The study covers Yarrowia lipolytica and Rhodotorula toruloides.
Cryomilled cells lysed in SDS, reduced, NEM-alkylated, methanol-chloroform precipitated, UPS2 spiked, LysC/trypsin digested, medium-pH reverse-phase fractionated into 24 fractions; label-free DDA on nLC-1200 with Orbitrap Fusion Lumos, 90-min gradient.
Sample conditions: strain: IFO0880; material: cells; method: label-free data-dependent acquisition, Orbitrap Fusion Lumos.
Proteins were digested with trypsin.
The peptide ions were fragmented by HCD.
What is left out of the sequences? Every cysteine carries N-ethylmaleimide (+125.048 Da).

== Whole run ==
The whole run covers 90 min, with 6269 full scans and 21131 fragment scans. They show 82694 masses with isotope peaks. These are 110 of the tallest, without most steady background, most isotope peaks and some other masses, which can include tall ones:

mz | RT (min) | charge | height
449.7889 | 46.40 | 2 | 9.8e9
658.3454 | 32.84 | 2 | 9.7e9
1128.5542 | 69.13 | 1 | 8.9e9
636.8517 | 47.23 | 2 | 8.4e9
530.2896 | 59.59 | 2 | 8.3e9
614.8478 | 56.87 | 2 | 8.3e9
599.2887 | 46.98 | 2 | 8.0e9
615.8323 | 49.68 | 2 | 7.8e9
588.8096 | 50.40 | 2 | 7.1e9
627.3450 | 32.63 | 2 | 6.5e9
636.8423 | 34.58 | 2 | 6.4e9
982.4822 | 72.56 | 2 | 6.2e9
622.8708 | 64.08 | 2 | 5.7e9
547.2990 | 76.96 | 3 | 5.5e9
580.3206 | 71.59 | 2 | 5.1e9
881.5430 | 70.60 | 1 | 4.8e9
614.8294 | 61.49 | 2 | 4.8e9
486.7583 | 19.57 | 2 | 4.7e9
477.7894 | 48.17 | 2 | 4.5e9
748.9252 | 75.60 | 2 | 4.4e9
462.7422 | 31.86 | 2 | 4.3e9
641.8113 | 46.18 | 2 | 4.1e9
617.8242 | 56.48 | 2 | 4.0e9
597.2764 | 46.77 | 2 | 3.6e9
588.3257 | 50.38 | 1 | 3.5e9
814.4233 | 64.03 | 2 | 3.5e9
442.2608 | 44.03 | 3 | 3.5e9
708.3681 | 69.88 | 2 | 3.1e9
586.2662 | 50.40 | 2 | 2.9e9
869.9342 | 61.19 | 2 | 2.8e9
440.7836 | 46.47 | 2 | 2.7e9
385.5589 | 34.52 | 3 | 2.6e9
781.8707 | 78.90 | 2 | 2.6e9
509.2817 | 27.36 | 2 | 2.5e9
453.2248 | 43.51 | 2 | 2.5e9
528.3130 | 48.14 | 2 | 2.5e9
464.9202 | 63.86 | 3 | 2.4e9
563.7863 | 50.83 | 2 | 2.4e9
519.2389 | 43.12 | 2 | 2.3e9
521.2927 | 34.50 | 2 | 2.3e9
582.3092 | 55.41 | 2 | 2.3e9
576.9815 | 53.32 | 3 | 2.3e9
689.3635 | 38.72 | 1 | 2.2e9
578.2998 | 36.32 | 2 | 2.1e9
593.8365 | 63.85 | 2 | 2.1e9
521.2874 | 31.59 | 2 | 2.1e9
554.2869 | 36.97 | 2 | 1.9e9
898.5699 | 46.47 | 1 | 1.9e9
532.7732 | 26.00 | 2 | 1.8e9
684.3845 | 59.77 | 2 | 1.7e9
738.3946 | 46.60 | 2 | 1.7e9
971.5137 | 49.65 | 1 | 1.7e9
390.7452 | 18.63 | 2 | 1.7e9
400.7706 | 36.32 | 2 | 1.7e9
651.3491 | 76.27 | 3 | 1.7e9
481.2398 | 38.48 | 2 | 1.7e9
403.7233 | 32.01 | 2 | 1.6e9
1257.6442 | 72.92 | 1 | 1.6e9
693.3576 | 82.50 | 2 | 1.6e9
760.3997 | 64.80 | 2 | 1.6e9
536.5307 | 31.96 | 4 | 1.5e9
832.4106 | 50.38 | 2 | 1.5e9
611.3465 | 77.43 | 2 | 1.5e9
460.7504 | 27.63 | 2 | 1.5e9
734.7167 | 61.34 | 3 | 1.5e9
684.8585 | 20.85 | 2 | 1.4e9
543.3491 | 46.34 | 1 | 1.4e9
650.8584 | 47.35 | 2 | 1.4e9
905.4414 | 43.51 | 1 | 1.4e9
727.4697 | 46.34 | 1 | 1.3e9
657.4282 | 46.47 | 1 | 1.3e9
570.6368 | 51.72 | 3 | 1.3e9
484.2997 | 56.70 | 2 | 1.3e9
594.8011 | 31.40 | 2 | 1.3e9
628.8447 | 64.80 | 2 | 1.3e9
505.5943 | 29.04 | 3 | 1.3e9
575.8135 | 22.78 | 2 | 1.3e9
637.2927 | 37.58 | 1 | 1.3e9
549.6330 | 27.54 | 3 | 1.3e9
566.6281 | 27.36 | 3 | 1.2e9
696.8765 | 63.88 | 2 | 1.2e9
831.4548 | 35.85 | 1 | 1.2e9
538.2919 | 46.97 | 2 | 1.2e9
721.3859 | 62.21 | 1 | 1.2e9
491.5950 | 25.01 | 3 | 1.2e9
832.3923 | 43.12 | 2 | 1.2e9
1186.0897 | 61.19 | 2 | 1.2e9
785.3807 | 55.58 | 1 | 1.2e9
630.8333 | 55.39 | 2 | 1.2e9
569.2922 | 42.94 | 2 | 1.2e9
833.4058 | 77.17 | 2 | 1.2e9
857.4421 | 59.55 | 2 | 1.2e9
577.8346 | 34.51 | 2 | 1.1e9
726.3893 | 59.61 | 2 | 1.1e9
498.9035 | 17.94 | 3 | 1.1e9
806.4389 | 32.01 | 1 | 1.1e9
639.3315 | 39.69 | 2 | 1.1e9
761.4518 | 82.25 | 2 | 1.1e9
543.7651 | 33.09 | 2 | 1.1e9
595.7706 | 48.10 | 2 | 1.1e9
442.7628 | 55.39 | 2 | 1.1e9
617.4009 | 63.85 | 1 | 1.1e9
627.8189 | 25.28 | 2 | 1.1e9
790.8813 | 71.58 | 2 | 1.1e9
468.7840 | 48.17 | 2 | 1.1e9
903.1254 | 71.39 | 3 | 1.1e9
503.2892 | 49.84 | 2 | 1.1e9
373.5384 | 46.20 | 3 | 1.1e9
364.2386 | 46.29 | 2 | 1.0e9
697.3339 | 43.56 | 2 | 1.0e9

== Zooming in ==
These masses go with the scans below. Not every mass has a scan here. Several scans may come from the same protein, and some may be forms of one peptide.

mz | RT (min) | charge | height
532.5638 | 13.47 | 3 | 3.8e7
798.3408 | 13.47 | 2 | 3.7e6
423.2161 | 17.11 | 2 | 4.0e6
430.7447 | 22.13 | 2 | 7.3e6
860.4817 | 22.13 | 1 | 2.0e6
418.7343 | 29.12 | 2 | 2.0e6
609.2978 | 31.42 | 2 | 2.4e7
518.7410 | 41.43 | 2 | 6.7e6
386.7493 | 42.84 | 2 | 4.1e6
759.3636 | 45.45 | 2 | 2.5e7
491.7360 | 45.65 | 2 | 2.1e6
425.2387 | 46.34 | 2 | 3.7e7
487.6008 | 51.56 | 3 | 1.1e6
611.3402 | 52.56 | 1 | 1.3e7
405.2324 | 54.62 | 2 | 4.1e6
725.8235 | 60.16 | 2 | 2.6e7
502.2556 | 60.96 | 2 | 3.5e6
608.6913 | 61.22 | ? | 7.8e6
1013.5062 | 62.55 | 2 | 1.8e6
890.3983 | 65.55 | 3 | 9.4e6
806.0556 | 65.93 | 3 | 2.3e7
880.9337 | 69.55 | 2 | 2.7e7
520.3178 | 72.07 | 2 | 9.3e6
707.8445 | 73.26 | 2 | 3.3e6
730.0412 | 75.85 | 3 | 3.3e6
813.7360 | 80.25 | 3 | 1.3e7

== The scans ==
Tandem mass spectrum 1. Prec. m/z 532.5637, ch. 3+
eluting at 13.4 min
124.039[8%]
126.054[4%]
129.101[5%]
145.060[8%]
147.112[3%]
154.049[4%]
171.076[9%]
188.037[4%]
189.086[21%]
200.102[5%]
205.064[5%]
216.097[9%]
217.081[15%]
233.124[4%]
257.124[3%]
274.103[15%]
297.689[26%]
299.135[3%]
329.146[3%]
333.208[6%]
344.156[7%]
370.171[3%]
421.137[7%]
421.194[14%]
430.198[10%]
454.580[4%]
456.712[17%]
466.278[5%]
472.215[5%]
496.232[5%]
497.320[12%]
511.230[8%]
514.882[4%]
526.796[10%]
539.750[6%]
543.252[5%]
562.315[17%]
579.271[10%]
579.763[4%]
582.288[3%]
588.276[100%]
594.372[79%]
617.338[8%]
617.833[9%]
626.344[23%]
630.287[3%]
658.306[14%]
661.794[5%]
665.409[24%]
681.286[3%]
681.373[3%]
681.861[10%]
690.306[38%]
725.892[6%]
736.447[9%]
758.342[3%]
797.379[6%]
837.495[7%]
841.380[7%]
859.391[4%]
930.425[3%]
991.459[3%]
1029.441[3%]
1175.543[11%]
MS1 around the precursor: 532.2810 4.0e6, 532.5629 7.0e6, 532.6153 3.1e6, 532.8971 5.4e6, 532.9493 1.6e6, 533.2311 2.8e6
Peptide: SEGM[+15.9949]PSGHSQSSFNK
Certainty: near certain
Also possible: none found
Protein: von Willebrand factor, type A domain containing protein (Rt10032_c15g5517, A0A511KMA4)
Fragment matches:
| m/z | ion |
|---|---|
| 147.112 | y1 |
| 582.288 | y5 |
| 797.379 | y7 |
| 991.459 | y9 |
| 496.232 | y9(2+) |
| 539.750 | y10(2+) |
| 1175.543 | y11 |
| 588.276 | y11(2+) |
| 661.794 | y12(2+) |
| 690.306 | y13(2+) |
| 217.081 | b2 |
| 274.103 | b3 |
| 421.137 | b4 |
| 129.101 | y1-H2O |
| 579.271 | y11-H2O(2+) |
| 579.763 | y11-NH3(2+) |
| 658.306 | y13-CH4SO(2+) |
| 189.086 | a2 |
| 511.230 | parent-CH4SO(3+) |
Probably co-isolated: SGAQQASQTAAPPPRK (3+), giving b2 145.060, b3 216.097, b4 344.156, b5 472.215, y4 497.320, b6 543.252, y5 594.372, b7 630.287, y6 665.409, y7 736.447, b8 758.342, y8 837.495, b9 859.391, b10 930.425

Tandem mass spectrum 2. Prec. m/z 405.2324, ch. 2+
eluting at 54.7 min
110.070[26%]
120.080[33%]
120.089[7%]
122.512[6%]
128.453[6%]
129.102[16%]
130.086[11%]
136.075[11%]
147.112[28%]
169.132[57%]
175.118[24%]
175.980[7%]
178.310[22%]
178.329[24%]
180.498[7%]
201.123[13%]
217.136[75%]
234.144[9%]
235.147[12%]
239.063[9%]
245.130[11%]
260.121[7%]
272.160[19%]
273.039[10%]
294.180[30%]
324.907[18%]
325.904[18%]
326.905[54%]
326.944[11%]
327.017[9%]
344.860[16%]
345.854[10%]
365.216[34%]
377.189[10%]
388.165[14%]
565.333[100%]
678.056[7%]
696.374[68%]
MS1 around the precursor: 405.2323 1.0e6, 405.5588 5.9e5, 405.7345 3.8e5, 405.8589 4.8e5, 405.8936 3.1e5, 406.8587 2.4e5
Peptide: IMSIAFK
Certainty: very likely
Also possible: none found
Protein: Replication factor C subunit 1 (AAT19DRAFT_14680, A0A2T0A8I2)
Fragment matches:
| m/z | ion |
|---|---|
| 147.112 | y1 |
| 294.180 | y2 |
| 365.216 | y3 |
| 565.333 | y5 |
| 696.374 | y6 |
| 245.130 | b2 |
| 129.102 | y1-H2O |
| 130.086 | y1-NH3 |
| 217.136 | a2 |
| 201.123 | internal-SI |
| 272.160 | internal-SIA |
| 120.080 | imm. F |

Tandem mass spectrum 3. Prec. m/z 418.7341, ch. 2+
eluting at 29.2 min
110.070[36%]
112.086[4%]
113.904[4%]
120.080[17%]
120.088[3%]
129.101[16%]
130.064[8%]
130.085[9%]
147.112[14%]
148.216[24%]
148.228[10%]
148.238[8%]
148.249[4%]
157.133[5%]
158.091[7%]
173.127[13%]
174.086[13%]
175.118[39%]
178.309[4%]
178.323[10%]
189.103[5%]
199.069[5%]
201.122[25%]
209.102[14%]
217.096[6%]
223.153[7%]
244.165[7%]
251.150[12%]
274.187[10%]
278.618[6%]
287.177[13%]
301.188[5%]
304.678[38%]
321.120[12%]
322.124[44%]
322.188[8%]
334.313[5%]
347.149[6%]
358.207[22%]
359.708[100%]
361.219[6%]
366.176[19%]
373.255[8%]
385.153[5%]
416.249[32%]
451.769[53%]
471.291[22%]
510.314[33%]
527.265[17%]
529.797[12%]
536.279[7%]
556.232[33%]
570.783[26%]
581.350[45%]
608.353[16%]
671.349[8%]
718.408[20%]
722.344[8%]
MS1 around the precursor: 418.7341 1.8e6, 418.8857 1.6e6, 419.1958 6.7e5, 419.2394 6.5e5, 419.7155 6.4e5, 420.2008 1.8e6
Peptide: DIHIGPGK
Certainty: near certain
Also possible: none found
Protein: rRNA 2'-O-methyltransferase fibrillarin (FGENESH: predicted gene_4.175, A0A0K3CCA4)
Fragment matches:
| m/z | ion |
|---|---|
| 147.112 | y1 |
| 301.188 | y3 |
| 358.207 | y4 |
| 471.291 | y5 |
| 608.353 | y6 |
| 304.678 | y6(2+) |
| 361.219 | y7(2+) |
| 366.176 | b3 |
| 536.279 | b5 |
| 129.101 | y1-H2O |
| 130.085 | y1-NH3 |
| 201.122 | a2 |
| 110.070 | imm. H |

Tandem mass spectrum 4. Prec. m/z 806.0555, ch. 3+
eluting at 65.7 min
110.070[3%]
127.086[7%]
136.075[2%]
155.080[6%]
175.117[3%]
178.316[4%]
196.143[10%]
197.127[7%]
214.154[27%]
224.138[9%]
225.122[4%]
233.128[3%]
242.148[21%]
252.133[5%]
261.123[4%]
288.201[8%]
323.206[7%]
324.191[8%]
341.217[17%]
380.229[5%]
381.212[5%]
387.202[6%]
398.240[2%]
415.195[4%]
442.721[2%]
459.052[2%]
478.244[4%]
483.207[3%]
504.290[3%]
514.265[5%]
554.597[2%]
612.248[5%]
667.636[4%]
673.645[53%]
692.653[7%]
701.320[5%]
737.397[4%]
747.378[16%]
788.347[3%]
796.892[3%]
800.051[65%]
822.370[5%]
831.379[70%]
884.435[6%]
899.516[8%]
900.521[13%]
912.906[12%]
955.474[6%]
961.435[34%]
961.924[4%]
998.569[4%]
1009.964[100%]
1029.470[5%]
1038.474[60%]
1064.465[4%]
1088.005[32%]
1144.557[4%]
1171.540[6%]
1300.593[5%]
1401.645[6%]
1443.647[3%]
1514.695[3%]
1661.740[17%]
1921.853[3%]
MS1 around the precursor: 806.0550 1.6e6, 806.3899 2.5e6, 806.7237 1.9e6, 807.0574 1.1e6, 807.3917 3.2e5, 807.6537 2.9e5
Peptide: QLVGPPYPYTETDAHGWSELR
Certainty: near certain
Also possible: none found
Protein: FGENESH: predicted gene_16.144 protein (FGENESH: predicted gene_16.144, A0A0K3CRC9)
Fragment matches:
| m/z | ion |
|---|---|
| 175.117 | y1 |
| 288.201 | y2 |
| 747.378 | y6 |
| 884.435 | y7 |
| 442.721 | y7(2+) |
| 955.474 | y8 |
| 478.244 | y8(2+) |
| 1171.540 | y10 |
| 1300.593 | y11 |
| 1401.645 | y12 |
| 701.320 | y12(2+) |
| 1661.740 | y14 |
| 831.379 | y14(2+) |
| 912.906 | y15(2+) |
| 1921.853 | y16 |
| 961.435 | y16(2+) |
| 1009.964 | y17(2+) |
| 1038.474 | y18(2+) |
| 692.653 | y18(3+) |
| 1088.005 | y19(2+) |
| 1144.557 | y20(2+) |
| 242.148 | b2 |
| 341.217 | b3 |
| 398.240 | b4 |
| 822.370 | y14-H2O(2+) |
| 1029.470 | y18-H2O(2+) |
| 224.138 | b2-H2O |
| 225.122 | b2-NH3 |
| 323.206 | b3-H2O |
| 324.191 | b3-NH3 |
| 380.229 | b4-H2O |
| 381.212 | b4-NH3 |
| 737.397 | b7-H2O |
| 1514.695 | b14-H2O |
| 214.154 | a2 |
| 800.051 | parent-H2O(3+) |
| 127.086 | internal-GP-CO |
| 155.080 | internal-GP |
| 233.128 | internal-PY-CO |
| 252.133 | internal-GPP |
| 261.123 | internal-PY |
| 415.195 | internal-GPPY |
| 110.070 | imm. H |
| 136.075 | imm. Y |

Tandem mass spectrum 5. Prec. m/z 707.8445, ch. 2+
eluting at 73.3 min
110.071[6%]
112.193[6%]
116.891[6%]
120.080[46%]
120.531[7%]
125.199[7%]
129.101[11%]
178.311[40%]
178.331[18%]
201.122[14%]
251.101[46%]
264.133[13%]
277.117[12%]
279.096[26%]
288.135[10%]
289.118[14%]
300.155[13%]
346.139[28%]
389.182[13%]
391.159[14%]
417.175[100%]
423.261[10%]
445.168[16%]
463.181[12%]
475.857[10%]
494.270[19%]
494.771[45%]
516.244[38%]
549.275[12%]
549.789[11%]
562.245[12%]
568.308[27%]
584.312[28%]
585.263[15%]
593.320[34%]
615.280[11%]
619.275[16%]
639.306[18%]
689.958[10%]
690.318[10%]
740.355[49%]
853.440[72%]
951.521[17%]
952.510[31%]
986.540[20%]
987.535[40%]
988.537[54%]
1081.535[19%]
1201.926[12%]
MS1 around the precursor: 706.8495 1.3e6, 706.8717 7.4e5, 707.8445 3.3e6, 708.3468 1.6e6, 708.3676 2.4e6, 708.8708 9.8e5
Peptide: EGFEVLTSTFER
Certainty: very likely
Also possible: none found
Protein: Cytochrome P450 (AAT19DRAFT_15861, A0A2T0A516)
Fragment matches:
| m/z | ion |
|---|---|
| 639.306 | y5 |
| 740.355 | y6 |
| 853.440 | y7 |
| 952.510 | y8 |
| 1081.535 | y9 |
| 463.181 | b4 |
| 562.245 | b5 |
| 445.168 | b4-H2O |
| 120.080 | imm. F |

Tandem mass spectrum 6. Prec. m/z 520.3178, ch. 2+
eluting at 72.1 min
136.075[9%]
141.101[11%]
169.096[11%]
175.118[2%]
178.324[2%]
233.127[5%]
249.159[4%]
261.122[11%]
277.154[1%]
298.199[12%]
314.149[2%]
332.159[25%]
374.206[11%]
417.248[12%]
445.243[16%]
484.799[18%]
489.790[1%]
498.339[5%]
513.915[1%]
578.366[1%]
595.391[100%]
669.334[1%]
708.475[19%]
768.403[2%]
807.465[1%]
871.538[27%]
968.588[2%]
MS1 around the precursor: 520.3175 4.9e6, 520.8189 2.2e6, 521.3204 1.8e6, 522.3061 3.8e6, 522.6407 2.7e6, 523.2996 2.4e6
Peptide: APYLPPLLR
Certainty: near certain
Also possible: none found
Protein: BY PROTMAP: gi|342318991|gb|EGU10943.1| Splicing factor u2af-associated protein 2 [Rhodotorula glutinis ATCC 204091] (FGENESH: predicted gene_14.164, A0A0K3CP36)
Fragment matches:
| m/z | ion |
|---|---|
| 175.118 | y1 |
| 498.339 | y4 |
| 595.391 | y5 |
| 298.199 | y5(2+) |
| 708.475 | y6 |
| 871.538 | y7 |
| 968.588 | y8 |
| 484.799 | y8(2+) |
| 169.096 | b2 |
| 332.159 | b3 |
| 445.243 | b4 |
| 578.366 | y5-NH3 |
| 314.149 | b3-H2O |
| 141.101 | a2 |
| 417.248 | a4 |
| 233.127 | internal-PY-CO |
| 249.159 | internal-YL-CO |
| 261.122 | internal-PY |
| 277.154 | internal-YL |
| 374.206 | internal-PYL |
| 136.075 | imm. Y |

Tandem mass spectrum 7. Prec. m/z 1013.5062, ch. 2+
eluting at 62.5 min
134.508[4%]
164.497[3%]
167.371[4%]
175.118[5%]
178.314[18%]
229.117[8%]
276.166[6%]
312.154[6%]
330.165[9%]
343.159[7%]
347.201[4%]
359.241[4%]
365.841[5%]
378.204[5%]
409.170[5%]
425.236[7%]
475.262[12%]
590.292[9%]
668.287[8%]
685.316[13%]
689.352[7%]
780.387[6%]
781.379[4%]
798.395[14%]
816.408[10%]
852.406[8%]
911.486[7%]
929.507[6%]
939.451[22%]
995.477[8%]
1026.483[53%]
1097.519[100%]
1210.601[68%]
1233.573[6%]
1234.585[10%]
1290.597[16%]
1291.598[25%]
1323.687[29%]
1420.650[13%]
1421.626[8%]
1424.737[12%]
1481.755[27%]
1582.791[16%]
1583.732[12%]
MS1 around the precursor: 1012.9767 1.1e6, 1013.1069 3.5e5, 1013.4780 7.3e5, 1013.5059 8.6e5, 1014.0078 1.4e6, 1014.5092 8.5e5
Peptide: INDTTGTLIASSYVDQATR
Certainty: near certain
Also possible: none found
Protein: Phosphotransferase (FGENESH: predicted gene_2.69, A0A0K3C5R0)
Fragment matches:
| m/z | ion |
|---|---|
| 175.118 | y1 |
| 276.166 | y2 |
| 347.201 | y3 |
| 475.262 | y4 |
| 590.292 | y5 |
| 689.352 | y6 |
| 939.451 | y8 |
| 1026.483 | y9 |
| 1097.519 | y10 |
| 1210.601 | y11 |
| 1323.687 | y12 |
| 1424.737 | y13 |
| 1481.755 | y14 |
| 1582.791 | y15 |
| 343.159 | b3 |
| 816.408 | b8 |
| 685.316 | b7-H2O |
| 798.395 | b8-H2O |
| 911.486 | b9-H2O |
| 409.170 | internal-ASSY |

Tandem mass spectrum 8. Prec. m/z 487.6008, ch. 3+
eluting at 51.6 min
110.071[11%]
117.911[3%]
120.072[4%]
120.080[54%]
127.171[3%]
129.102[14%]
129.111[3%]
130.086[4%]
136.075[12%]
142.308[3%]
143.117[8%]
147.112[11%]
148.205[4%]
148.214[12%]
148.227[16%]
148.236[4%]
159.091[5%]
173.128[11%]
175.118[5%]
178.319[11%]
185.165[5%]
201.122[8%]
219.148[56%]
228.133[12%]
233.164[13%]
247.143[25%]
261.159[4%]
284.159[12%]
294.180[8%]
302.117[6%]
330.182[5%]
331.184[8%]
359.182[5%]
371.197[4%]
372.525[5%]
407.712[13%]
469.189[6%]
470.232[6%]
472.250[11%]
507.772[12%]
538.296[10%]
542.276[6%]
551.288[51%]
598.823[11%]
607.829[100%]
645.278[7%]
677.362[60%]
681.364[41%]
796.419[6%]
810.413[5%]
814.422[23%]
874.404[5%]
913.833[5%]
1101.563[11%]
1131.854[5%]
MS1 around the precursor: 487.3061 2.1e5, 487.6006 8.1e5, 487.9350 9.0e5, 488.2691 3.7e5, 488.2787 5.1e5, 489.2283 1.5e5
Peptide: VFLSTVHPNATFK
Certainty: near certain
Also possible: none found
Protein: Exocyst complex component SEC5 (FGENESH: predicted gene_9.179, A0A0K3CJY4)
Fragment matches:
| m/z | ion |
|---|---|
| 147.112 | y1 |
| 294.180 | y2 |
| 677.362 | y6 |
| 814.422 | y7 |
| 407.712 | y7(2+) |
| 507.772 | y9(2+) |
| 1101.563 | y10 |
| 551.288 | y10(2+) |
| 607.829 | y11(2+) |
| 681.364 | y12(2+) |
| 247.143 | b2 |
| 129.102 | y1-H2O |
| 130.086 | y1-NH3 |
| 330.182 | y6-H2O(2+) |
| 542.276 | y10-H2O(2+) |
| 598.823 | y11-H2O(2+) |
| 219.148 | a2 |
| 173.128 | internal-LS-CO |
| 201.122 | internal-LS |
| 233.164 | internal-FL-CO |
| 261.159 | internal-FL |
| 110.071 | imm. H |
| 120.080 | imm. F |

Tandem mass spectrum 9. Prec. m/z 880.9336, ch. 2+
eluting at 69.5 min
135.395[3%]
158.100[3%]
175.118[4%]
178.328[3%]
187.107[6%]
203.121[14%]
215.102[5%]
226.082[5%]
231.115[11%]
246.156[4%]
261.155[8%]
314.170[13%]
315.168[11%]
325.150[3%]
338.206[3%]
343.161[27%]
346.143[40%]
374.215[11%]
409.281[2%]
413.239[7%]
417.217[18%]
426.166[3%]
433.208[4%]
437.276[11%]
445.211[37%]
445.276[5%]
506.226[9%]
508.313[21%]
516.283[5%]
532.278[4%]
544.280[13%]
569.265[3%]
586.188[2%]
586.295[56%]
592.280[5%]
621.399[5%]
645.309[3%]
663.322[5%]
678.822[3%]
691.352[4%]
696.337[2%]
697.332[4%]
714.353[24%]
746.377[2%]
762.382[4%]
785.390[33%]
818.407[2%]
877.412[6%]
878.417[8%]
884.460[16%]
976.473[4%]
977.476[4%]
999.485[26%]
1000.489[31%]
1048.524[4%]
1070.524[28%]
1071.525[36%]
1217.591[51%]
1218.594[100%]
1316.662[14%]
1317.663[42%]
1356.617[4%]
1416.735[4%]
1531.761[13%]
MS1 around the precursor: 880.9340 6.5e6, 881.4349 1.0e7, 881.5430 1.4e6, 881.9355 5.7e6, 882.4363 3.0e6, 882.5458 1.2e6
Peptide: MVDVVFADVAQPDQAR
Certainty: near certain
Also possible: none found
Protein: rRNA 2'-O-methyltransferase fibrillarin (FGENESH: predicted gene_4.175, A0A0K3CCA4)
Fragment matches:
| m/z | ion |
|---|---|
| 175.118 | y1 |
| 246.156 | y2 |
| 374.215 | y3 |
| 586.295 | y5 |
| 714.353 | y6 |
| 785.390 | y7 |
| 884.460 | y8 |
| 999.485 | y9 |
| 1070.524 | y10 |
| 1217.591 | y11 |
| 1316.662 | y12 |
| 231.115 | b2 |
| 346.143 | b3 |
| 445.211 | b4 |
| 544.280 | b5 |
| 691.352 | b6 |
| 762.382 | b7 |
| 877.412 | b8 |
| 976.473 | b9 |
| 569.265 | y5-NH3 |
| 696.337 | y6-H2O |
| 697.332 | y6-NH3 |
| 203.121 | a2 |
| 417.217 | a4 |
| 516.283 | a5 |
| 187.107 | internal-VD-CO |
| 215.102 | internal-VD |
| 314.170 | internal-VDV |
| 413.239 | internal-VDVV |
| 433.208 | internal-VFAD |
| 977.476 | b9 isotope |
| 1000.489 | y9 isotope |
| 1071.525 | y10 isotope |

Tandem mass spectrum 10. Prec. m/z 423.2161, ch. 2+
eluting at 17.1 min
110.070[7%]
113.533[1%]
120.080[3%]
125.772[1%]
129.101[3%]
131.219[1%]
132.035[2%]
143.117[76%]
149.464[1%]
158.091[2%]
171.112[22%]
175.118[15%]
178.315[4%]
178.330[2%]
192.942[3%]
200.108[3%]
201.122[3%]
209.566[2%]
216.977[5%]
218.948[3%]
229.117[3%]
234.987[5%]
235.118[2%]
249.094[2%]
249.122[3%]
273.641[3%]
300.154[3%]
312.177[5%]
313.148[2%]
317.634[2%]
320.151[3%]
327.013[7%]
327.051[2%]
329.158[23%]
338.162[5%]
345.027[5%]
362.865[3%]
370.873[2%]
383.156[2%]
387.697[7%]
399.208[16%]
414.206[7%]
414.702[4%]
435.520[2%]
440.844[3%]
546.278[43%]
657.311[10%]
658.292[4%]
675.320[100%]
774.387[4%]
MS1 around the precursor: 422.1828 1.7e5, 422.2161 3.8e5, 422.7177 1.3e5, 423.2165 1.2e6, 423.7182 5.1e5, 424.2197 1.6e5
Peptide: AVEFSHR
Certainty: near certain
Also possible: none found
Protein: rRNA 2'-O-methyltransferase fibrillarin (FGENESH: predicted gene_4.175, A0A0K3CCA4)
Fragment matches:
| m/z | ion |
|---|---|
| 175.118 | y1 |
| 312.177 | y2 |
| 399.208 | y3 |
| 546.278 | y4 |
| 273.641 | y4(2+) |
| 675.320 | y5 |
| 338.162 | y5(2+) |
| 774.387 | y6 |
| 387.697 | y6(2+) |
| 171.112 | b2 |
| 300.154 | b3 |
| 158.091 | y1-NH3 |
| 657.311 | y5-H2O |
| 658.292 | y5-NH3 |
| 329.158 | y5-H2O(2+) |
| 143.117 | a2 |
| 414.206 | parent-H2O(2+) |
| 414.702 | parent-NH3(2+) |
| 201.122 | internal-VE-CO |
| 229.117 | internal-VE |
| 110.070 | imm. H |
| 120.080 | imm. F |

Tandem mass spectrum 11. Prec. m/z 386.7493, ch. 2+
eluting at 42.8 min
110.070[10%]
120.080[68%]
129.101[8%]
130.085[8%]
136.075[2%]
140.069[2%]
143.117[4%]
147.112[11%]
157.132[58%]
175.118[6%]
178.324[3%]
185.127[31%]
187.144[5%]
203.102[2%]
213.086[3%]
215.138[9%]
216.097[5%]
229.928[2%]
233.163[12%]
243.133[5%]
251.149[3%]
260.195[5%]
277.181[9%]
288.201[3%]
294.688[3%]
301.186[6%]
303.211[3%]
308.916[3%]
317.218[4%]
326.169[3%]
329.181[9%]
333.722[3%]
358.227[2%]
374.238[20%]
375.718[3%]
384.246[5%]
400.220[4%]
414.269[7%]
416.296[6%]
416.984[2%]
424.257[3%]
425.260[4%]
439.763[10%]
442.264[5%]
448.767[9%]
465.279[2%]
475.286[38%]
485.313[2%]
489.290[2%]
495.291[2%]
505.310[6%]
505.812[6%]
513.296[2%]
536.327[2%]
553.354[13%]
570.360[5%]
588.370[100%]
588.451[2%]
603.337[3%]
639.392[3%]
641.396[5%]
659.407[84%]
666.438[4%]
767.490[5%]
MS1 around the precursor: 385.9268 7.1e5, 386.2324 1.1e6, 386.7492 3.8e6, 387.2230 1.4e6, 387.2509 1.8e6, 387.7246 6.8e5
Peptide: LALTGGIK
Certainty: near certain
Also possible: none found
Protein: CP-type G domain-containing protein (FGENESH: predicted gene_1.161, A0A0K3C784)
Fragment matches:
| m/z | ion |
|---|---|
| 147.112 | y1 |
| 260.195 | y2 |
| 317.218 | y3 |
| 374.238 | y4 |
| 475.286 | y5 |
| 588.370 | y6 |
| 294.688 | y6(2+) |
| 659.407 | y7 |
| 185.127 | b2 |
| 513.296 | b6 |
| 129.101 | y1-H2O |
| 130.085 | y1-NH3 |
| 570.360 | y6-H2O |
| 641.396 | y7-H2O |
| 495.291 | b6-H2O |
| 157.132 | a2 |
| 187.144 | internal-LT-CO |
| 215.138 | internal-LT |
| 216.097 | internal-TGG |
| 329.181 | internal-LTGG |

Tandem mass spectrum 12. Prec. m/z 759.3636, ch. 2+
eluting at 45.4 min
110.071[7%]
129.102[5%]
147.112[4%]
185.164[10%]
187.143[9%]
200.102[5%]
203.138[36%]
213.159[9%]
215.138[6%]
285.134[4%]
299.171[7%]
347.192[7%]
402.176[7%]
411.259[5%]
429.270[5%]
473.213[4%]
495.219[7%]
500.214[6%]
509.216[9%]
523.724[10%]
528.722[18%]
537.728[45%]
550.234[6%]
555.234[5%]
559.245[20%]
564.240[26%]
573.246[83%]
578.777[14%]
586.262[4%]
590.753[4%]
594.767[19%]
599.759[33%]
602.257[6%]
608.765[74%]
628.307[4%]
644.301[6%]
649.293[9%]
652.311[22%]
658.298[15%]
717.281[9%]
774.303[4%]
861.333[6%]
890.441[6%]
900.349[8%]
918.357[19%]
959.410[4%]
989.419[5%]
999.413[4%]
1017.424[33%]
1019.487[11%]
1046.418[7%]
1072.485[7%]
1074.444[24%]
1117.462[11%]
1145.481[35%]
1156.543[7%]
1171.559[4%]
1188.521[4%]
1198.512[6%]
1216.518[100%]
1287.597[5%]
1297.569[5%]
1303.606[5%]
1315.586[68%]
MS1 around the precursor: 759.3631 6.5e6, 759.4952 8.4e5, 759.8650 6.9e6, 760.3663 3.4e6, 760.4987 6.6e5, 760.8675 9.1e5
Peptide: TYHAEDGSGVGAAVIA
Certainty: near certain
Also possible: none found
Protein: Phosphotransferase (FGENESH: predicted gene_2.69, A0A0K3C5R0)
Fragment matches:
| m/z | ion |
|---|---|
| 203.138 | y2 |
| 402.176 | b3 |
| 473.213 | b4 |
| 602.257 | b5 |
| 717.281 | b6 |
| 774.303 | b7 |
| 861.333 | b8 |
| 918.357 | b9 |
| 1017.424 | b10 |
| 509.216 | b10(2+) |
| 1074.444 | b11 |
| 537.728 | b11(2+) |
| 1145.481 | b12 |
| 573.246 | b12(2+) |
| 1216.518 | b13 |
| 608.765 | b13(2+) |
| 1315.586 | b14 |
| 658.298 | b14(2+) |
| 900.349 | b9-H2O |
| 999.413 | b10-H2O |
| 500.214 | b10-H2O(2+) |
| 528.722 | b11-H2O(2+) |
| 564.240 | b12-H2O(2+) |
| 1198.512 | b13-H2O |
| 599.759 | b13-H2O(2+) |
| 1297.569 | b14-H2O |
| 649.293 | b14-H2O(2+) |
| 1188.521 | a13 |
| 1287.597 | a14 |
| 185.164 | internal-VI-CO |
| 200.102 | internal-GAA |
| 213.159 | internal-VI |
| 299.171 | internal-VGAA |
| 110.071 | imm. H |

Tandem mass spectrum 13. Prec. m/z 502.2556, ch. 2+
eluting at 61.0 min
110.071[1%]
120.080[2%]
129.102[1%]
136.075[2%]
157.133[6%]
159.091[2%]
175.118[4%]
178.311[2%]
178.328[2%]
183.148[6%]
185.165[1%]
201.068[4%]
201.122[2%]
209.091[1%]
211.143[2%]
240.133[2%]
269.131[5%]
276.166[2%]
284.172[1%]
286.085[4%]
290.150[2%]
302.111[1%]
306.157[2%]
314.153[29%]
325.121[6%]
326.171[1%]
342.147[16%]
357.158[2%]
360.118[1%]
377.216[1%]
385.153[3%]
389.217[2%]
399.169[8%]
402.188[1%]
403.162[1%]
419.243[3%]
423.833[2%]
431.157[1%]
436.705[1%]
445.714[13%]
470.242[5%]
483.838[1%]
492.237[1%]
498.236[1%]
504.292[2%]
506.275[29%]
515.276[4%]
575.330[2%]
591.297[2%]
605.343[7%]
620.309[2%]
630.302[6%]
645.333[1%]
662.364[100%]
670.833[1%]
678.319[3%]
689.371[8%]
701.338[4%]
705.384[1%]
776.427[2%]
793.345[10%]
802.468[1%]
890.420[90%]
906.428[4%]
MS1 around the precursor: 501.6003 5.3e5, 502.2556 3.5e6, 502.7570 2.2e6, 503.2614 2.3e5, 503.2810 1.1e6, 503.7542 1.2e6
Peptide: ICGVSIMR
Certainty: near certain
Also possible: none found
Protein: uracil phosphoribosyltransferase (Rt10032_c05g2309, A0A511KDC1)
Fragment matches:
| m/z | ion |
|---|---|
| 175.118 | y1 |
| 306.157 | y2 |
| 419.243 | y3 |
| 506.275 | y4 |
| 605.343 | y5 |
| 662.364 | y6 |
| 890.420 | y7 |
| 445.714 | y7(2+) |
| 342.147 | b2 |
| 399.169 | b3 |
| 498.236 | b4 |
| 645.333 | y6-NH3 |
| 436.705 | y7-H2O(2+) |
| 314.153 | a2 |
| 470.242 | a4 |
| 201.122 | internal-SI |
| 286.085 | internal-CG |
| 385.153 | internal-CGV |

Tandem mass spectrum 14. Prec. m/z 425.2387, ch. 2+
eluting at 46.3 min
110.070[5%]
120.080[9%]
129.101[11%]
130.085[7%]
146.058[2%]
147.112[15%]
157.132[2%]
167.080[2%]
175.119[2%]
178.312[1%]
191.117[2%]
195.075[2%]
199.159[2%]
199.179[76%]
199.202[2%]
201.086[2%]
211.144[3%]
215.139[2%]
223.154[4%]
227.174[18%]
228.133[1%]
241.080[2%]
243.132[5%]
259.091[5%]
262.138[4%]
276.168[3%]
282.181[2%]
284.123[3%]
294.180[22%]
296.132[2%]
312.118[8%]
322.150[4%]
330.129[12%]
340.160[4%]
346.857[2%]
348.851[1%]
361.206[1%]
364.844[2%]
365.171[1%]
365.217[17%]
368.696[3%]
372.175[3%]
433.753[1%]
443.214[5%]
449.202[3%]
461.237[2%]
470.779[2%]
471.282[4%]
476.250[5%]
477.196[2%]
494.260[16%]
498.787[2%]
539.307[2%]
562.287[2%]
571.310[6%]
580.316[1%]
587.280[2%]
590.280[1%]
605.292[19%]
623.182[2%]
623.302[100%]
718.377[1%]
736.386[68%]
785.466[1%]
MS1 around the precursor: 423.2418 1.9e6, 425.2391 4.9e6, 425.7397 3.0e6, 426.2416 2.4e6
Peptide: LLEEAFK
Certainty: very likely
Also possible: none found
Protein: Replication factor C subunit 1 (AAT19DRAFT_14680, A0A2T0A8I2)
Fragment matches:
| m/z | ion |
|---|---|
| 147.112 | y1 |
| 294.180 | y2 |
| 365.217 | y3 |
| 494.260 | y4 |
| 623.302 | y5 |
| 736.386 | y6 |
| 368.696 | y6(2+) |
| 227.174 | b2 |
| 129.101 | y1-H2O |
| 130.085 | y1-NH3 |
| 276.168 | y2-H2O |
| 476.250 | y4-H2O |
| 605.292 | y5-H2O |
| 718.377 | y6-H2O |
| 199.179 | a2 |
| 201.086 | internal-EA |
| 215.139 | internal-LE-CO |
| 241.080 | internal-EE-H2O |
| 243.132 | internal-LE |
| 259.091 | internal-EE |
| 312.118 | internal-EEA-H2O |
| 330.129 | internal-EEA |
| 372.175 | internal-LEE |
| 443.214 | internal-LEEA |
| 477.196 | internal-EEAF |
| 120.080 | imm. F |

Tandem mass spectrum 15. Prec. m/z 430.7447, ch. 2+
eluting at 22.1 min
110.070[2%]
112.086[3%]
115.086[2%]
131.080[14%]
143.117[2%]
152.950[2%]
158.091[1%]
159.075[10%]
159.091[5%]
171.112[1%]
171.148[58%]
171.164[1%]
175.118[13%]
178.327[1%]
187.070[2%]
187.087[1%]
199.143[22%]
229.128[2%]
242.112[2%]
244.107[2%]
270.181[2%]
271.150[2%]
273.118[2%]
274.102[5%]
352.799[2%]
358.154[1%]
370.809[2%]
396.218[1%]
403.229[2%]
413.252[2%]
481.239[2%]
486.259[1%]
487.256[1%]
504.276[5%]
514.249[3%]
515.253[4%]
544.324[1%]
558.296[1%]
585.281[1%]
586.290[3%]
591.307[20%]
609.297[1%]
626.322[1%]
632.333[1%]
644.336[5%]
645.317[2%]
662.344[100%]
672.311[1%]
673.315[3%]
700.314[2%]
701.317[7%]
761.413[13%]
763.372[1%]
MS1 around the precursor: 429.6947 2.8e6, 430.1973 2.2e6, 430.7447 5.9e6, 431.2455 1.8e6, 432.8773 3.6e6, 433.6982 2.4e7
Peptide: VVASTIDR
Certainty: near certain
Also possible: none found
Protein: Uroporphyrin-III C-methyltransferase (FGENESH: predicted gene_14.267, A0A0K3CUD8)
Fragment matches:
| m/z | ion |
|---|---|
| 175.118 | y1 |
| 403.229 | y3 |
| 504.276 | y4 |
| 591.307 | y5 |
| 662.344 | y6 |
| 761.413 | y7 |
| 199.143 | b2 |
| 270.181 | b3 |
| 158.091 | y1-NH3 |
| 273.118 | y2-NH3 |
| 644.336 | y6-H2O |
| 645.317 | y6-NH3 |
| 171.148 | a2 |
| 131.080 | internal-AS-CO |
| 143.117 | internal-VA-CO |
| 159.075 | internal-AS |
| 171.112 | internal-VA |
| 112.086 | imm. R-NH3 |

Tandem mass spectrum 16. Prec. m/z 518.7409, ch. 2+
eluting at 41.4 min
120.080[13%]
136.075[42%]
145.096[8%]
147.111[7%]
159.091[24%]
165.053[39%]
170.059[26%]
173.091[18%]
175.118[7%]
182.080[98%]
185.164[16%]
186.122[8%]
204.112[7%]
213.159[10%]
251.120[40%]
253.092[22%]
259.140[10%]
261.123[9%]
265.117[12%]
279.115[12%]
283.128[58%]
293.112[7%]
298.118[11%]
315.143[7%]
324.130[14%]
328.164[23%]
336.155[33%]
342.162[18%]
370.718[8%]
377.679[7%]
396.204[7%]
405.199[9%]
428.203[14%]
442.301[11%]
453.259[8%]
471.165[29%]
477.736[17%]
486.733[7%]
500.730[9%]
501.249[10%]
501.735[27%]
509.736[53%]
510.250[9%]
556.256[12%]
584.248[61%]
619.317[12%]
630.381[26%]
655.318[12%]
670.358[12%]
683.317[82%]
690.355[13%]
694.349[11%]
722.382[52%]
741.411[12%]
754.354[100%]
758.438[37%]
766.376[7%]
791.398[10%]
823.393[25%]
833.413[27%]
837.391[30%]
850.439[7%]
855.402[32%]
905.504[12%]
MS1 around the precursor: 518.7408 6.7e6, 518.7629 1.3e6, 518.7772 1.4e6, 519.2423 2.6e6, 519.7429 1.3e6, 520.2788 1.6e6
Peptide: DHAM[+15.9949]LVATY
Certainty: near certain
Also possible: none found
Protein: rRNA 2'-O-methyltransferase fibrillarin (FGENESH: predicted gene_4.175, A0A0K3CCA4)
Fragment matches:
| m/z | ion |
|---|---|
| 182.080 | y1 |
| 283.128 | y2 |
| 253.092 | b2 |
| 324.130 | b3 |
| 471.165 | b4 |
| 584.248 | b5 |
| 683.317 | b6 |
| 342.162 | b6(2+) |
| 754.354 | b7 |
| 377.679 | b7(2+) |
| 855.402 | b8 |
| 428.203 | b8(2+) |
| 265.117 | y2-H2O |
| 336.155 | y3-H2O |
| 766.376 | y7-H2O |
| 619.317 | b6-CH4SO |
| 690.355 | b7-CH4SO |
| 791.398 | b8-CH4SO |
| 837.391 | b8-H2O |
| 556.256 | a5 |
| 655.318 | a6 |
| 509.736 | parent-H2O(2+) |
| 145.096 | internal-AT-CO |
| 173.091 | internal-AT |
| 185.164 | internal-LV-CO |
| 213.159 | internal-LV |
| 136.075 | imm. Y |

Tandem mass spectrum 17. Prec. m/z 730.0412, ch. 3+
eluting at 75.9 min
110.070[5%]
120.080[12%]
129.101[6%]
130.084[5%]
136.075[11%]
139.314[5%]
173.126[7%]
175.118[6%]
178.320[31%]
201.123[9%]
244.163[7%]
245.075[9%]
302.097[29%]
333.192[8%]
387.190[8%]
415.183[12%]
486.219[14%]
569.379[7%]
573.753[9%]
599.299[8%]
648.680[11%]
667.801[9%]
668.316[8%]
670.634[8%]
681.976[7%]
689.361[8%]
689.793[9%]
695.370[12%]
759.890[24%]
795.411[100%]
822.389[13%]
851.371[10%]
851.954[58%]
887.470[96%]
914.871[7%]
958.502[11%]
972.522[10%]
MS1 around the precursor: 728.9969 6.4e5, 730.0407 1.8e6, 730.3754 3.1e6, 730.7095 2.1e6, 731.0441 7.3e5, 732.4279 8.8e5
Peptide: DEGLAIAENAFVHDHALLPR
Certainty: very likely
Also possible: none found
Protein: BY PROTMAP: gi|647400271|emb|CDR45588.1| RHTO0S11e02322g1_1 [Rhodosporidium toruloides] (FGENESH: predicted gene_3.85, A0A0K3CA99)
Fragment matches:
| m/z | ion |
|---|---|
| 175.118 | y1 |
| 569.379 | y5 |
| 695.370 | y12(2+) |
| 759.890 | y13(2+) |
| 795.411 | y14(2+) |
| 851.954 | y15(2+) |
| 887.470 | y16(2+) |
| 972.522 | y18(2+) |
| 648.680 | y18(3+) |
| 245.075 | b2 |
| 302.097 | b3 |
| 415.183 | b4 |
| 486.219 | b5 |
| 599.299 | b6 |
| 110.070 | imm. H |
| 120.080 | imm. F |

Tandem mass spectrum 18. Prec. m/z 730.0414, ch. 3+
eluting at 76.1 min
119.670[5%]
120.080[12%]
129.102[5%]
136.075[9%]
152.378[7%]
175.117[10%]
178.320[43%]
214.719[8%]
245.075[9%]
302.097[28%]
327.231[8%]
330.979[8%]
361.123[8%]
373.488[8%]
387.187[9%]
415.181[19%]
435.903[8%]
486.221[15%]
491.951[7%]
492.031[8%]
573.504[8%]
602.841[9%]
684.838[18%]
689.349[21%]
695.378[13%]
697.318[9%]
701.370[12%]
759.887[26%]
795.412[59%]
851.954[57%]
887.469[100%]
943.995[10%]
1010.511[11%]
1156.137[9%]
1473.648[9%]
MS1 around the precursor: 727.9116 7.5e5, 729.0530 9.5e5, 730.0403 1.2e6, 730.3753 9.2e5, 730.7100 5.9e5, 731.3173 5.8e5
The same precursor as scan 17 and at about the same time. Recurring here: scan 17's b4, b5, y1, y12(2+), y13(2+), y14(2+), y15(2+) and y16(2+).
Peptide: DEGLAIAENAFVHDHALLPR
Certainty: very likely
Also possible: none found
Protein: BY PROTMAP: gi|647400271|emb|CDR45588.1| RHTO0S11e02322g1_1 [Rhodosporidium toruloides] (FGENESH: predicted gene_3.85, A0A0K3CA99)
Fragment matches:
| m/z | ion |
|---|---|
| 175.117 | y1 |
| 602.841 | y10(2+) |
| 695.378 | y12(2+) |
| 759.887 | y13(2+) |
| 795.412 | y14(2+) |
| 851.954 | y15(2+) |
| 887.469 | y16(2+) |
| 245.075 | b2 |
| 302.097 | b3 |
| 415.181 | b4 |
| 486.221 | b5 |
| 387.187 | a4 |
| 120.080 | imm. F |

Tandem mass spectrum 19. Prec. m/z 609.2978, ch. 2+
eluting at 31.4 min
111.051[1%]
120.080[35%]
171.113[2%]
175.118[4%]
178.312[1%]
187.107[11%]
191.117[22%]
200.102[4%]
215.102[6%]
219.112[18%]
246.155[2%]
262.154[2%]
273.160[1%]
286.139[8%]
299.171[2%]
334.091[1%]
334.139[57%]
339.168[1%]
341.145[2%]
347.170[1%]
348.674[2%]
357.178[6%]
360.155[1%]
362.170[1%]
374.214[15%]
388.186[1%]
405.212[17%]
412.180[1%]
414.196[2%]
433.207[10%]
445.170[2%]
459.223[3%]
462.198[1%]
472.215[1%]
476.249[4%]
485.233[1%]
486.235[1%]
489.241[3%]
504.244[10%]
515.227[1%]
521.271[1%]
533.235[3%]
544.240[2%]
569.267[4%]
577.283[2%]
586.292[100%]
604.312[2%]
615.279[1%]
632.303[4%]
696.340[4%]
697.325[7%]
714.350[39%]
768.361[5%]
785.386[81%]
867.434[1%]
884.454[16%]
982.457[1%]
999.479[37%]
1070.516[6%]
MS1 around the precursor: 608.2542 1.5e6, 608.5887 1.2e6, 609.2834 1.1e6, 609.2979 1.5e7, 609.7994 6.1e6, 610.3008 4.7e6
Compared with scan 9, the neutral mass is about 543.27 Da lighter. Shared peaks include that scan's y2, y3, y5, y6, y7, y8, y9 and y10. Shifted by that mass: scan 9's b7 to 219.112 (b2 here), b8 to 334.139 (b3 here), b9 to 433.207 (b4 here).
Peptide: FADVAQPDQAR
Certainty: near certain
Also possible: none found
Protein: rRNA 2'-O-methyltransferase fibrillarin (FGENESH: predicted gene_4.175, A0A0K3CCA4)
Fragment matches:
| m/z | ion |
|---|---|
| 175.118 | y1 |
| 246.155 | y2 |
| 374.214 | y3 |
| 489.241 | y4 |
| 586.292 | y5 |
| 714.350 | y6 |
| 785.386 | y7 |
| 884.454 | y8 |
| 999.479 | y9 |
| 1070.516 | y10 |
| 219.112 | b2 |
| 334.139 | b3 |
| 433.207 | b4 |
| 504.244 | b5 |
| 632.303 | b6 |
| 472.215 | y4-NH3 |
| 569.267 | y5-NH3 |
| 696.340 | y6-H2O |
| 697.325 | y6-NH3 |
| 348.674 | y6-H2O(2+) |
| 768.361 | y7-NH3 |
| 867.434 | y8-NH3 |
| 982.457 | y9-NH3 |
| 486.235 | b5-H2O |
| 615.279 | b6-NH3 |
| 191.117 | a2 |
| 405.212 | a4 |
| 476.249 | a5 |
| 171.113 | internal-VA |
| 187.107 | internal-DV-CO |
| 200.102 | internal-AQ |
| 215.102 | internal-DV |
| 286.139 | internal-ADV |
| 299.171 | internal-VAQ |
| 341.145 | internal-QPD |
| 357.178 | internal-ADVA |
| 412.180 | internal-AQPD |
| 414.196 | internal-DVAQ |
| 120.080 | imm. F |

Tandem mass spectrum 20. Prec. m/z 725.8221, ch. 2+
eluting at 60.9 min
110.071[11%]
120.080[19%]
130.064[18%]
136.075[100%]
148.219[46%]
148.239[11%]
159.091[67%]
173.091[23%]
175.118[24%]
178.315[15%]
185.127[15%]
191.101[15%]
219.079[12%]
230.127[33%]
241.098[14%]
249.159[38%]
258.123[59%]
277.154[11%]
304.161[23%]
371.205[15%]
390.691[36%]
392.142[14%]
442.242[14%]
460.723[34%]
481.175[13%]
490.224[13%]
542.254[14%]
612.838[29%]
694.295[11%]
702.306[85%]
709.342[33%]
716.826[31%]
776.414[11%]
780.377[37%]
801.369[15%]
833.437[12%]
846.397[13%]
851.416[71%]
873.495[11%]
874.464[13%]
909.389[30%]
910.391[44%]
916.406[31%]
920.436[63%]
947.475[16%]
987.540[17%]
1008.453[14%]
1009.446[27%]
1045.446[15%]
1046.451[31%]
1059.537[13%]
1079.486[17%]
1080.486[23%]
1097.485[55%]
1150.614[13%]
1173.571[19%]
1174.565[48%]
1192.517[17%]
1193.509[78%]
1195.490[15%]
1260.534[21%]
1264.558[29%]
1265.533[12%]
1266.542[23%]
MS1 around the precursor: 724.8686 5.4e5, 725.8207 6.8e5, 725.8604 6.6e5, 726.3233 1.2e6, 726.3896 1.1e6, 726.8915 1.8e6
Peptide: WAFEDVPDADER via the M+1 peak
Certainty: very likely
Also possible: none found
Protein: FGENESH: predicted gene_16.144 protein (FGENESH: predicted gene_16.144, A0A0K3CRC9)
Fragment matches:
| m/z | ion |
|---|---|
| 175.118 | y1 |
| 304.161 | y2 |
| 490.224 | y4 |
| 702.306 | y6 |
| 801.369 | y7 |
| 916.406 | y8 |
| 1045.446 | y9 |
| 1192.517 | y10 |
| 258.123 | b2 |
| 230.127 | a2 |
| 392.142 | internal-FED |
| 120.080 | imm. F |
| 159.091 | imm. W |
| 1046.451 | y9 isotope |

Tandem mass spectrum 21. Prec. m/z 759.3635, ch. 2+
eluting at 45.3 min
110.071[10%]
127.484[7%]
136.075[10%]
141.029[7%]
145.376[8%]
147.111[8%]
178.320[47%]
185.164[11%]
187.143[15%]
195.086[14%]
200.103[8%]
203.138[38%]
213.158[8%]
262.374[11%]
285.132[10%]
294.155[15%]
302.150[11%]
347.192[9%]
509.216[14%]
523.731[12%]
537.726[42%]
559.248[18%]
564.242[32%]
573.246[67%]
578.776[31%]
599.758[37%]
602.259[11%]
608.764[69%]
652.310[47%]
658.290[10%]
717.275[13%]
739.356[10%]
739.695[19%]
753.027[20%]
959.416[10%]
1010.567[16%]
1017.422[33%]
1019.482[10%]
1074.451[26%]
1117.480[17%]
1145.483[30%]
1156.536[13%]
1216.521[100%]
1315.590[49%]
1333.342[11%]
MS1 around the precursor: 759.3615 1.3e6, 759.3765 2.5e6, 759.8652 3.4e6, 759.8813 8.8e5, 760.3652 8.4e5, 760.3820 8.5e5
The same precursor as scan 12 and at about the same time. Recurring here: that scan's b11, b11(2+), b12, b12(2+), b13, b13(2+), b14 and y2.
Peptide: TYHAEDGSGVGAAVIA
Certainty: very likely
Also possible: none found
Protein: Phosphotransferase (FGENESH: predicted gene_2.69, A0A0K3C5R0)
Fragment matches:
| m/z | ion |
|---|---|
| 203.138 | y2 |
| 602.259 | b5 |
| 717.275 | b6 |
| 1017.422 | b10 |
| 509.216 | b10(2+) |
| 1074.451 | b11 |
| 537.726 | b11(2+) |
| 1145.483 | b12 |
| 573.246 | b12(2+) |
| 1216.521 | b13 |
| 608.764 | b13(2+) |
| 1315.590 | b14 |
| 564.242 | b12-H2O(2+) |
| 599.758 | b13-H2O(2+) |
| 185.164 | internal-VI-CO |
| 200.103 | internal-GAA |
| 213.158 | internal-VI |
| 110.071 | imm. H |
| 136.075 | imm. Y |

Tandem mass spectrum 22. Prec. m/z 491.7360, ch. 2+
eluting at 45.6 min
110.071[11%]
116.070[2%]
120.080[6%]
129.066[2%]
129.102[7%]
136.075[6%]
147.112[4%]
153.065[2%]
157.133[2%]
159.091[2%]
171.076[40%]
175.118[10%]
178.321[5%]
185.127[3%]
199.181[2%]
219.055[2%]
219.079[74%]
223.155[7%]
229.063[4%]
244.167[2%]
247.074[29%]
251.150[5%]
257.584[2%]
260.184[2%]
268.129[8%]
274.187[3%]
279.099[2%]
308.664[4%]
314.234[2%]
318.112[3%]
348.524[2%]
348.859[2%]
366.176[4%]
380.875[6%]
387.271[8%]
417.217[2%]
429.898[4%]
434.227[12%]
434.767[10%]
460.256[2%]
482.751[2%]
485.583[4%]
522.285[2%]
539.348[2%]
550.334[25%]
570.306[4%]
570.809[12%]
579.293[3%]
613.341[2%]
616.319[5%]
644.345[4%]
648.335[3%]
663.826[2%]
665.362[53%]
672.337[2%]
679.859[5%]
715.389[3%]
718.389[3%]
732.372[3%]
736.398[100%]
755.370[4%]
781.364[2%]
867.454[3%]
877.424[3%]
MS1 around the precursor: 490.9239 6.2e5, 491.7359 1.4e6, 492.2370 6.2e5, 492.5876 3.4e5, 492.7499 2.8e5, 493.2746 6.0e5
Peptide: DMAN[+0.9840]YLVR
Certainty: near certain
Also possible: none found
Protein: Phosphotransferase (FGENESH: predicted gene_2.69, A0A0K3C5R0)
Fragment matches:
| m/z | ion |
|---|---|
| 175.118 | y1 |
| 274.187 | y2 |
| 387.271 | y3 |
| 550.334 | y4 |
| 665.362 | y5 |
| 736.398 | y6 |
| 434.227 | y7(2+) |
| 247.074 | b2 |
| 318.112 | b3 |
| 648.335 | y5-NH3 |
| 229.063 | b2-H2O |
| 219.079 | a2 |
| 279.099 | internal-N[+0.9840]Y |
| 136.075 | imm. Y |

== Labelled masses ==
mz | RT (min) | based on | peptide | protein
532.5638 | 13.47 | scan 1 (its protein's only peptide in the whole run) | SEGM[+15.9949]PSGHSQSSFNK | von Willebrand factor, type A domain containing protein (A0A511KMA4) (rests on one peptide)
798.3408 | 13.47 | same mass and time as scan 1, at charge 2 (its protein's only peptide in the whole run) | SEGM[+15.9949]PSGHSQSSFNK | von Willebrand factor, type A domain containing protein (A0A511KMA4) (rests on one peptide)
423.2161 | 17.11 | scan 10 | AVEFSHR | rRNA 2'-O-methyltransferase fibrillarin (A0A0K3CCA4)
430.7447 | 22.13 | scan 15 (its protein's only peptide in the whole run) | VVASTIDR | Uroporphyrin-III C-methyltransferase (A0A0K3CUD8) (rests on one peptide)
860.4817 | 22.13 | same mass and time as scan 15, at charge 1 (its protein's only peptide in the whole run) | VVASTIDR | Uroporphyrin-III C-methyltransferase (A0A0K3CUD8) (rests on one peptide)
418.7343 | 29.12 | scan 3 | DIHIGPGK | rRNA 2'-O-methyltransferase fibrillarin (A0A0K3CCA4)
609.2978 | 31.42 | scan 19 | FADVAQPDQAR | rRNA 2'-O-methyltransferase fibrillarin (A0A0K3CCA4)
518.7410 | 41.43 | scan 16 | DHAM[+15.9949]LVATY | rRNA 2'-O-methyltransferase fibrillarin (A0A0K3CCA4)
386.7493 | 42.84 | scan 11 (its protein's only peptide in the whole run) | LALTGGIK | CP-type G domain-containing protein (A0A0K3C784) (rests on one peptide)
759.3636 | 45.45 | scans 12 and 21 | TYHAEDGSGVGAAVIA | Phosphotransferase (A0A0K3C5R0)
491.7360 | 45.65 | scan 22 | DMAN[+0.9840]YLVR | Phosphotransferase (A0A0K3C5R0)
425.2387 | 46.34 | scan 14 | LLEEAFK | Replication factor C subunit 1 (A0A2T0A8I2)
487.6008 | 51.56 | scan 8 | VFLSTVHPNATFK | Exocyst complex component SEC5 (A0A0K3CJY4)
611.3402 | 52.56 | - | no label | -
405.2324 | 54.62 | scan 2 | IMSIAFK | Replication factor C subunit 1 (A0A2T0A8I2)
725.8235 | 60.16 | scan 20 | WAFEDVPDADER via the M+1 peak | FGENESH: predicted gene_16.144 protein (A0A0K3CRC9)
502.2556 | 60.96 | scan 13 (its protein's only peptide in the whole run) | ICGVSIMR | uracil phosphoribosyltransferase (A0A511KDC1) (rests on one peptide)
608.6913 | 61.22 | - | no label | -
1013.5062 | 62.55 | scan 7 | INDTTGTLIASSYVDQATR | Phosphotransferase (A0A0K3C5R0)
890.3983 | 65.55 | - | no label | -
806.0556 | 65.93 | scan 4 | QLVGPPYPYTETDAHGWSELR | FGENESH: predicted gene_16.144 protein (A0A0K3CRC9)
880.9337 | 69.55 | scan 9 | MVDVVFADVAQPDQAR | rRNA 2'-O-methyltransferase fibrillarin (A0A0K3CCA4)
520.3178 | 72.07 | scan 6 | APYLPPLLR | BY PROTMAP: gi|342318991|gb|EGU10943.1| Splicing factor u2af-associated protein 2 [Rhodotorula glutinis ATCC 204091] (A0A0K3CP36)
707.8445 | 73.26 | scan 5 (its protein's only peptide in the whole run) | EGFEVLTSTFER | Cytochrome P450 (A0A2T0A516) (rests on one peptide)
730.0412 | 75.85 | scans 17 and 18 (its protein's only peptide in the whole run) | DEGLAIAENAFVHDHALLPR | BY PROTMAP: gi|647400271|emb|CDR45588.1| RHTO0S11e02322g1_1 [Rhodosporidium toruloides] (A0A0K3CA99) (rests on one peptide)
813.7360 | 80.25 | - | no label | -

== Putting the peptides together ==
- Scans 2 and 14: 2 peptides of Replication factor C subunit 1 (AAT19DRAFT_14680, A0A2T0A8I2). These scans cover residues 394-400 and 499-505 of its 944 residues.
- Scans 3, 9, 10, 16 and 19: 5 peptides of rRNA 2'-O-methyltransferase fibrillarin (FGENESH: predicted gene_4.175, A0A0K3CCA4). These scans cover residues 170-177, 205-211, 245-260 and 321-329 of its 335 residues.
- Scans 4 and 20: 2 peptides of FGENESH: predicted gene_16.144 protein (FGENESH: predicted gene_16.144, A0A0K3CRC9). These scans cover residues 95-115 and 170-181 of its 253 residues.
- Scans 7, 12, 21 and 22: 3 peptides of Phosphotransferase (FGENESH: predicted gene_2.69, A0A0K3C5R0). These scans cover residues 59-66, 250-268 and 495-510 of its 525 residues.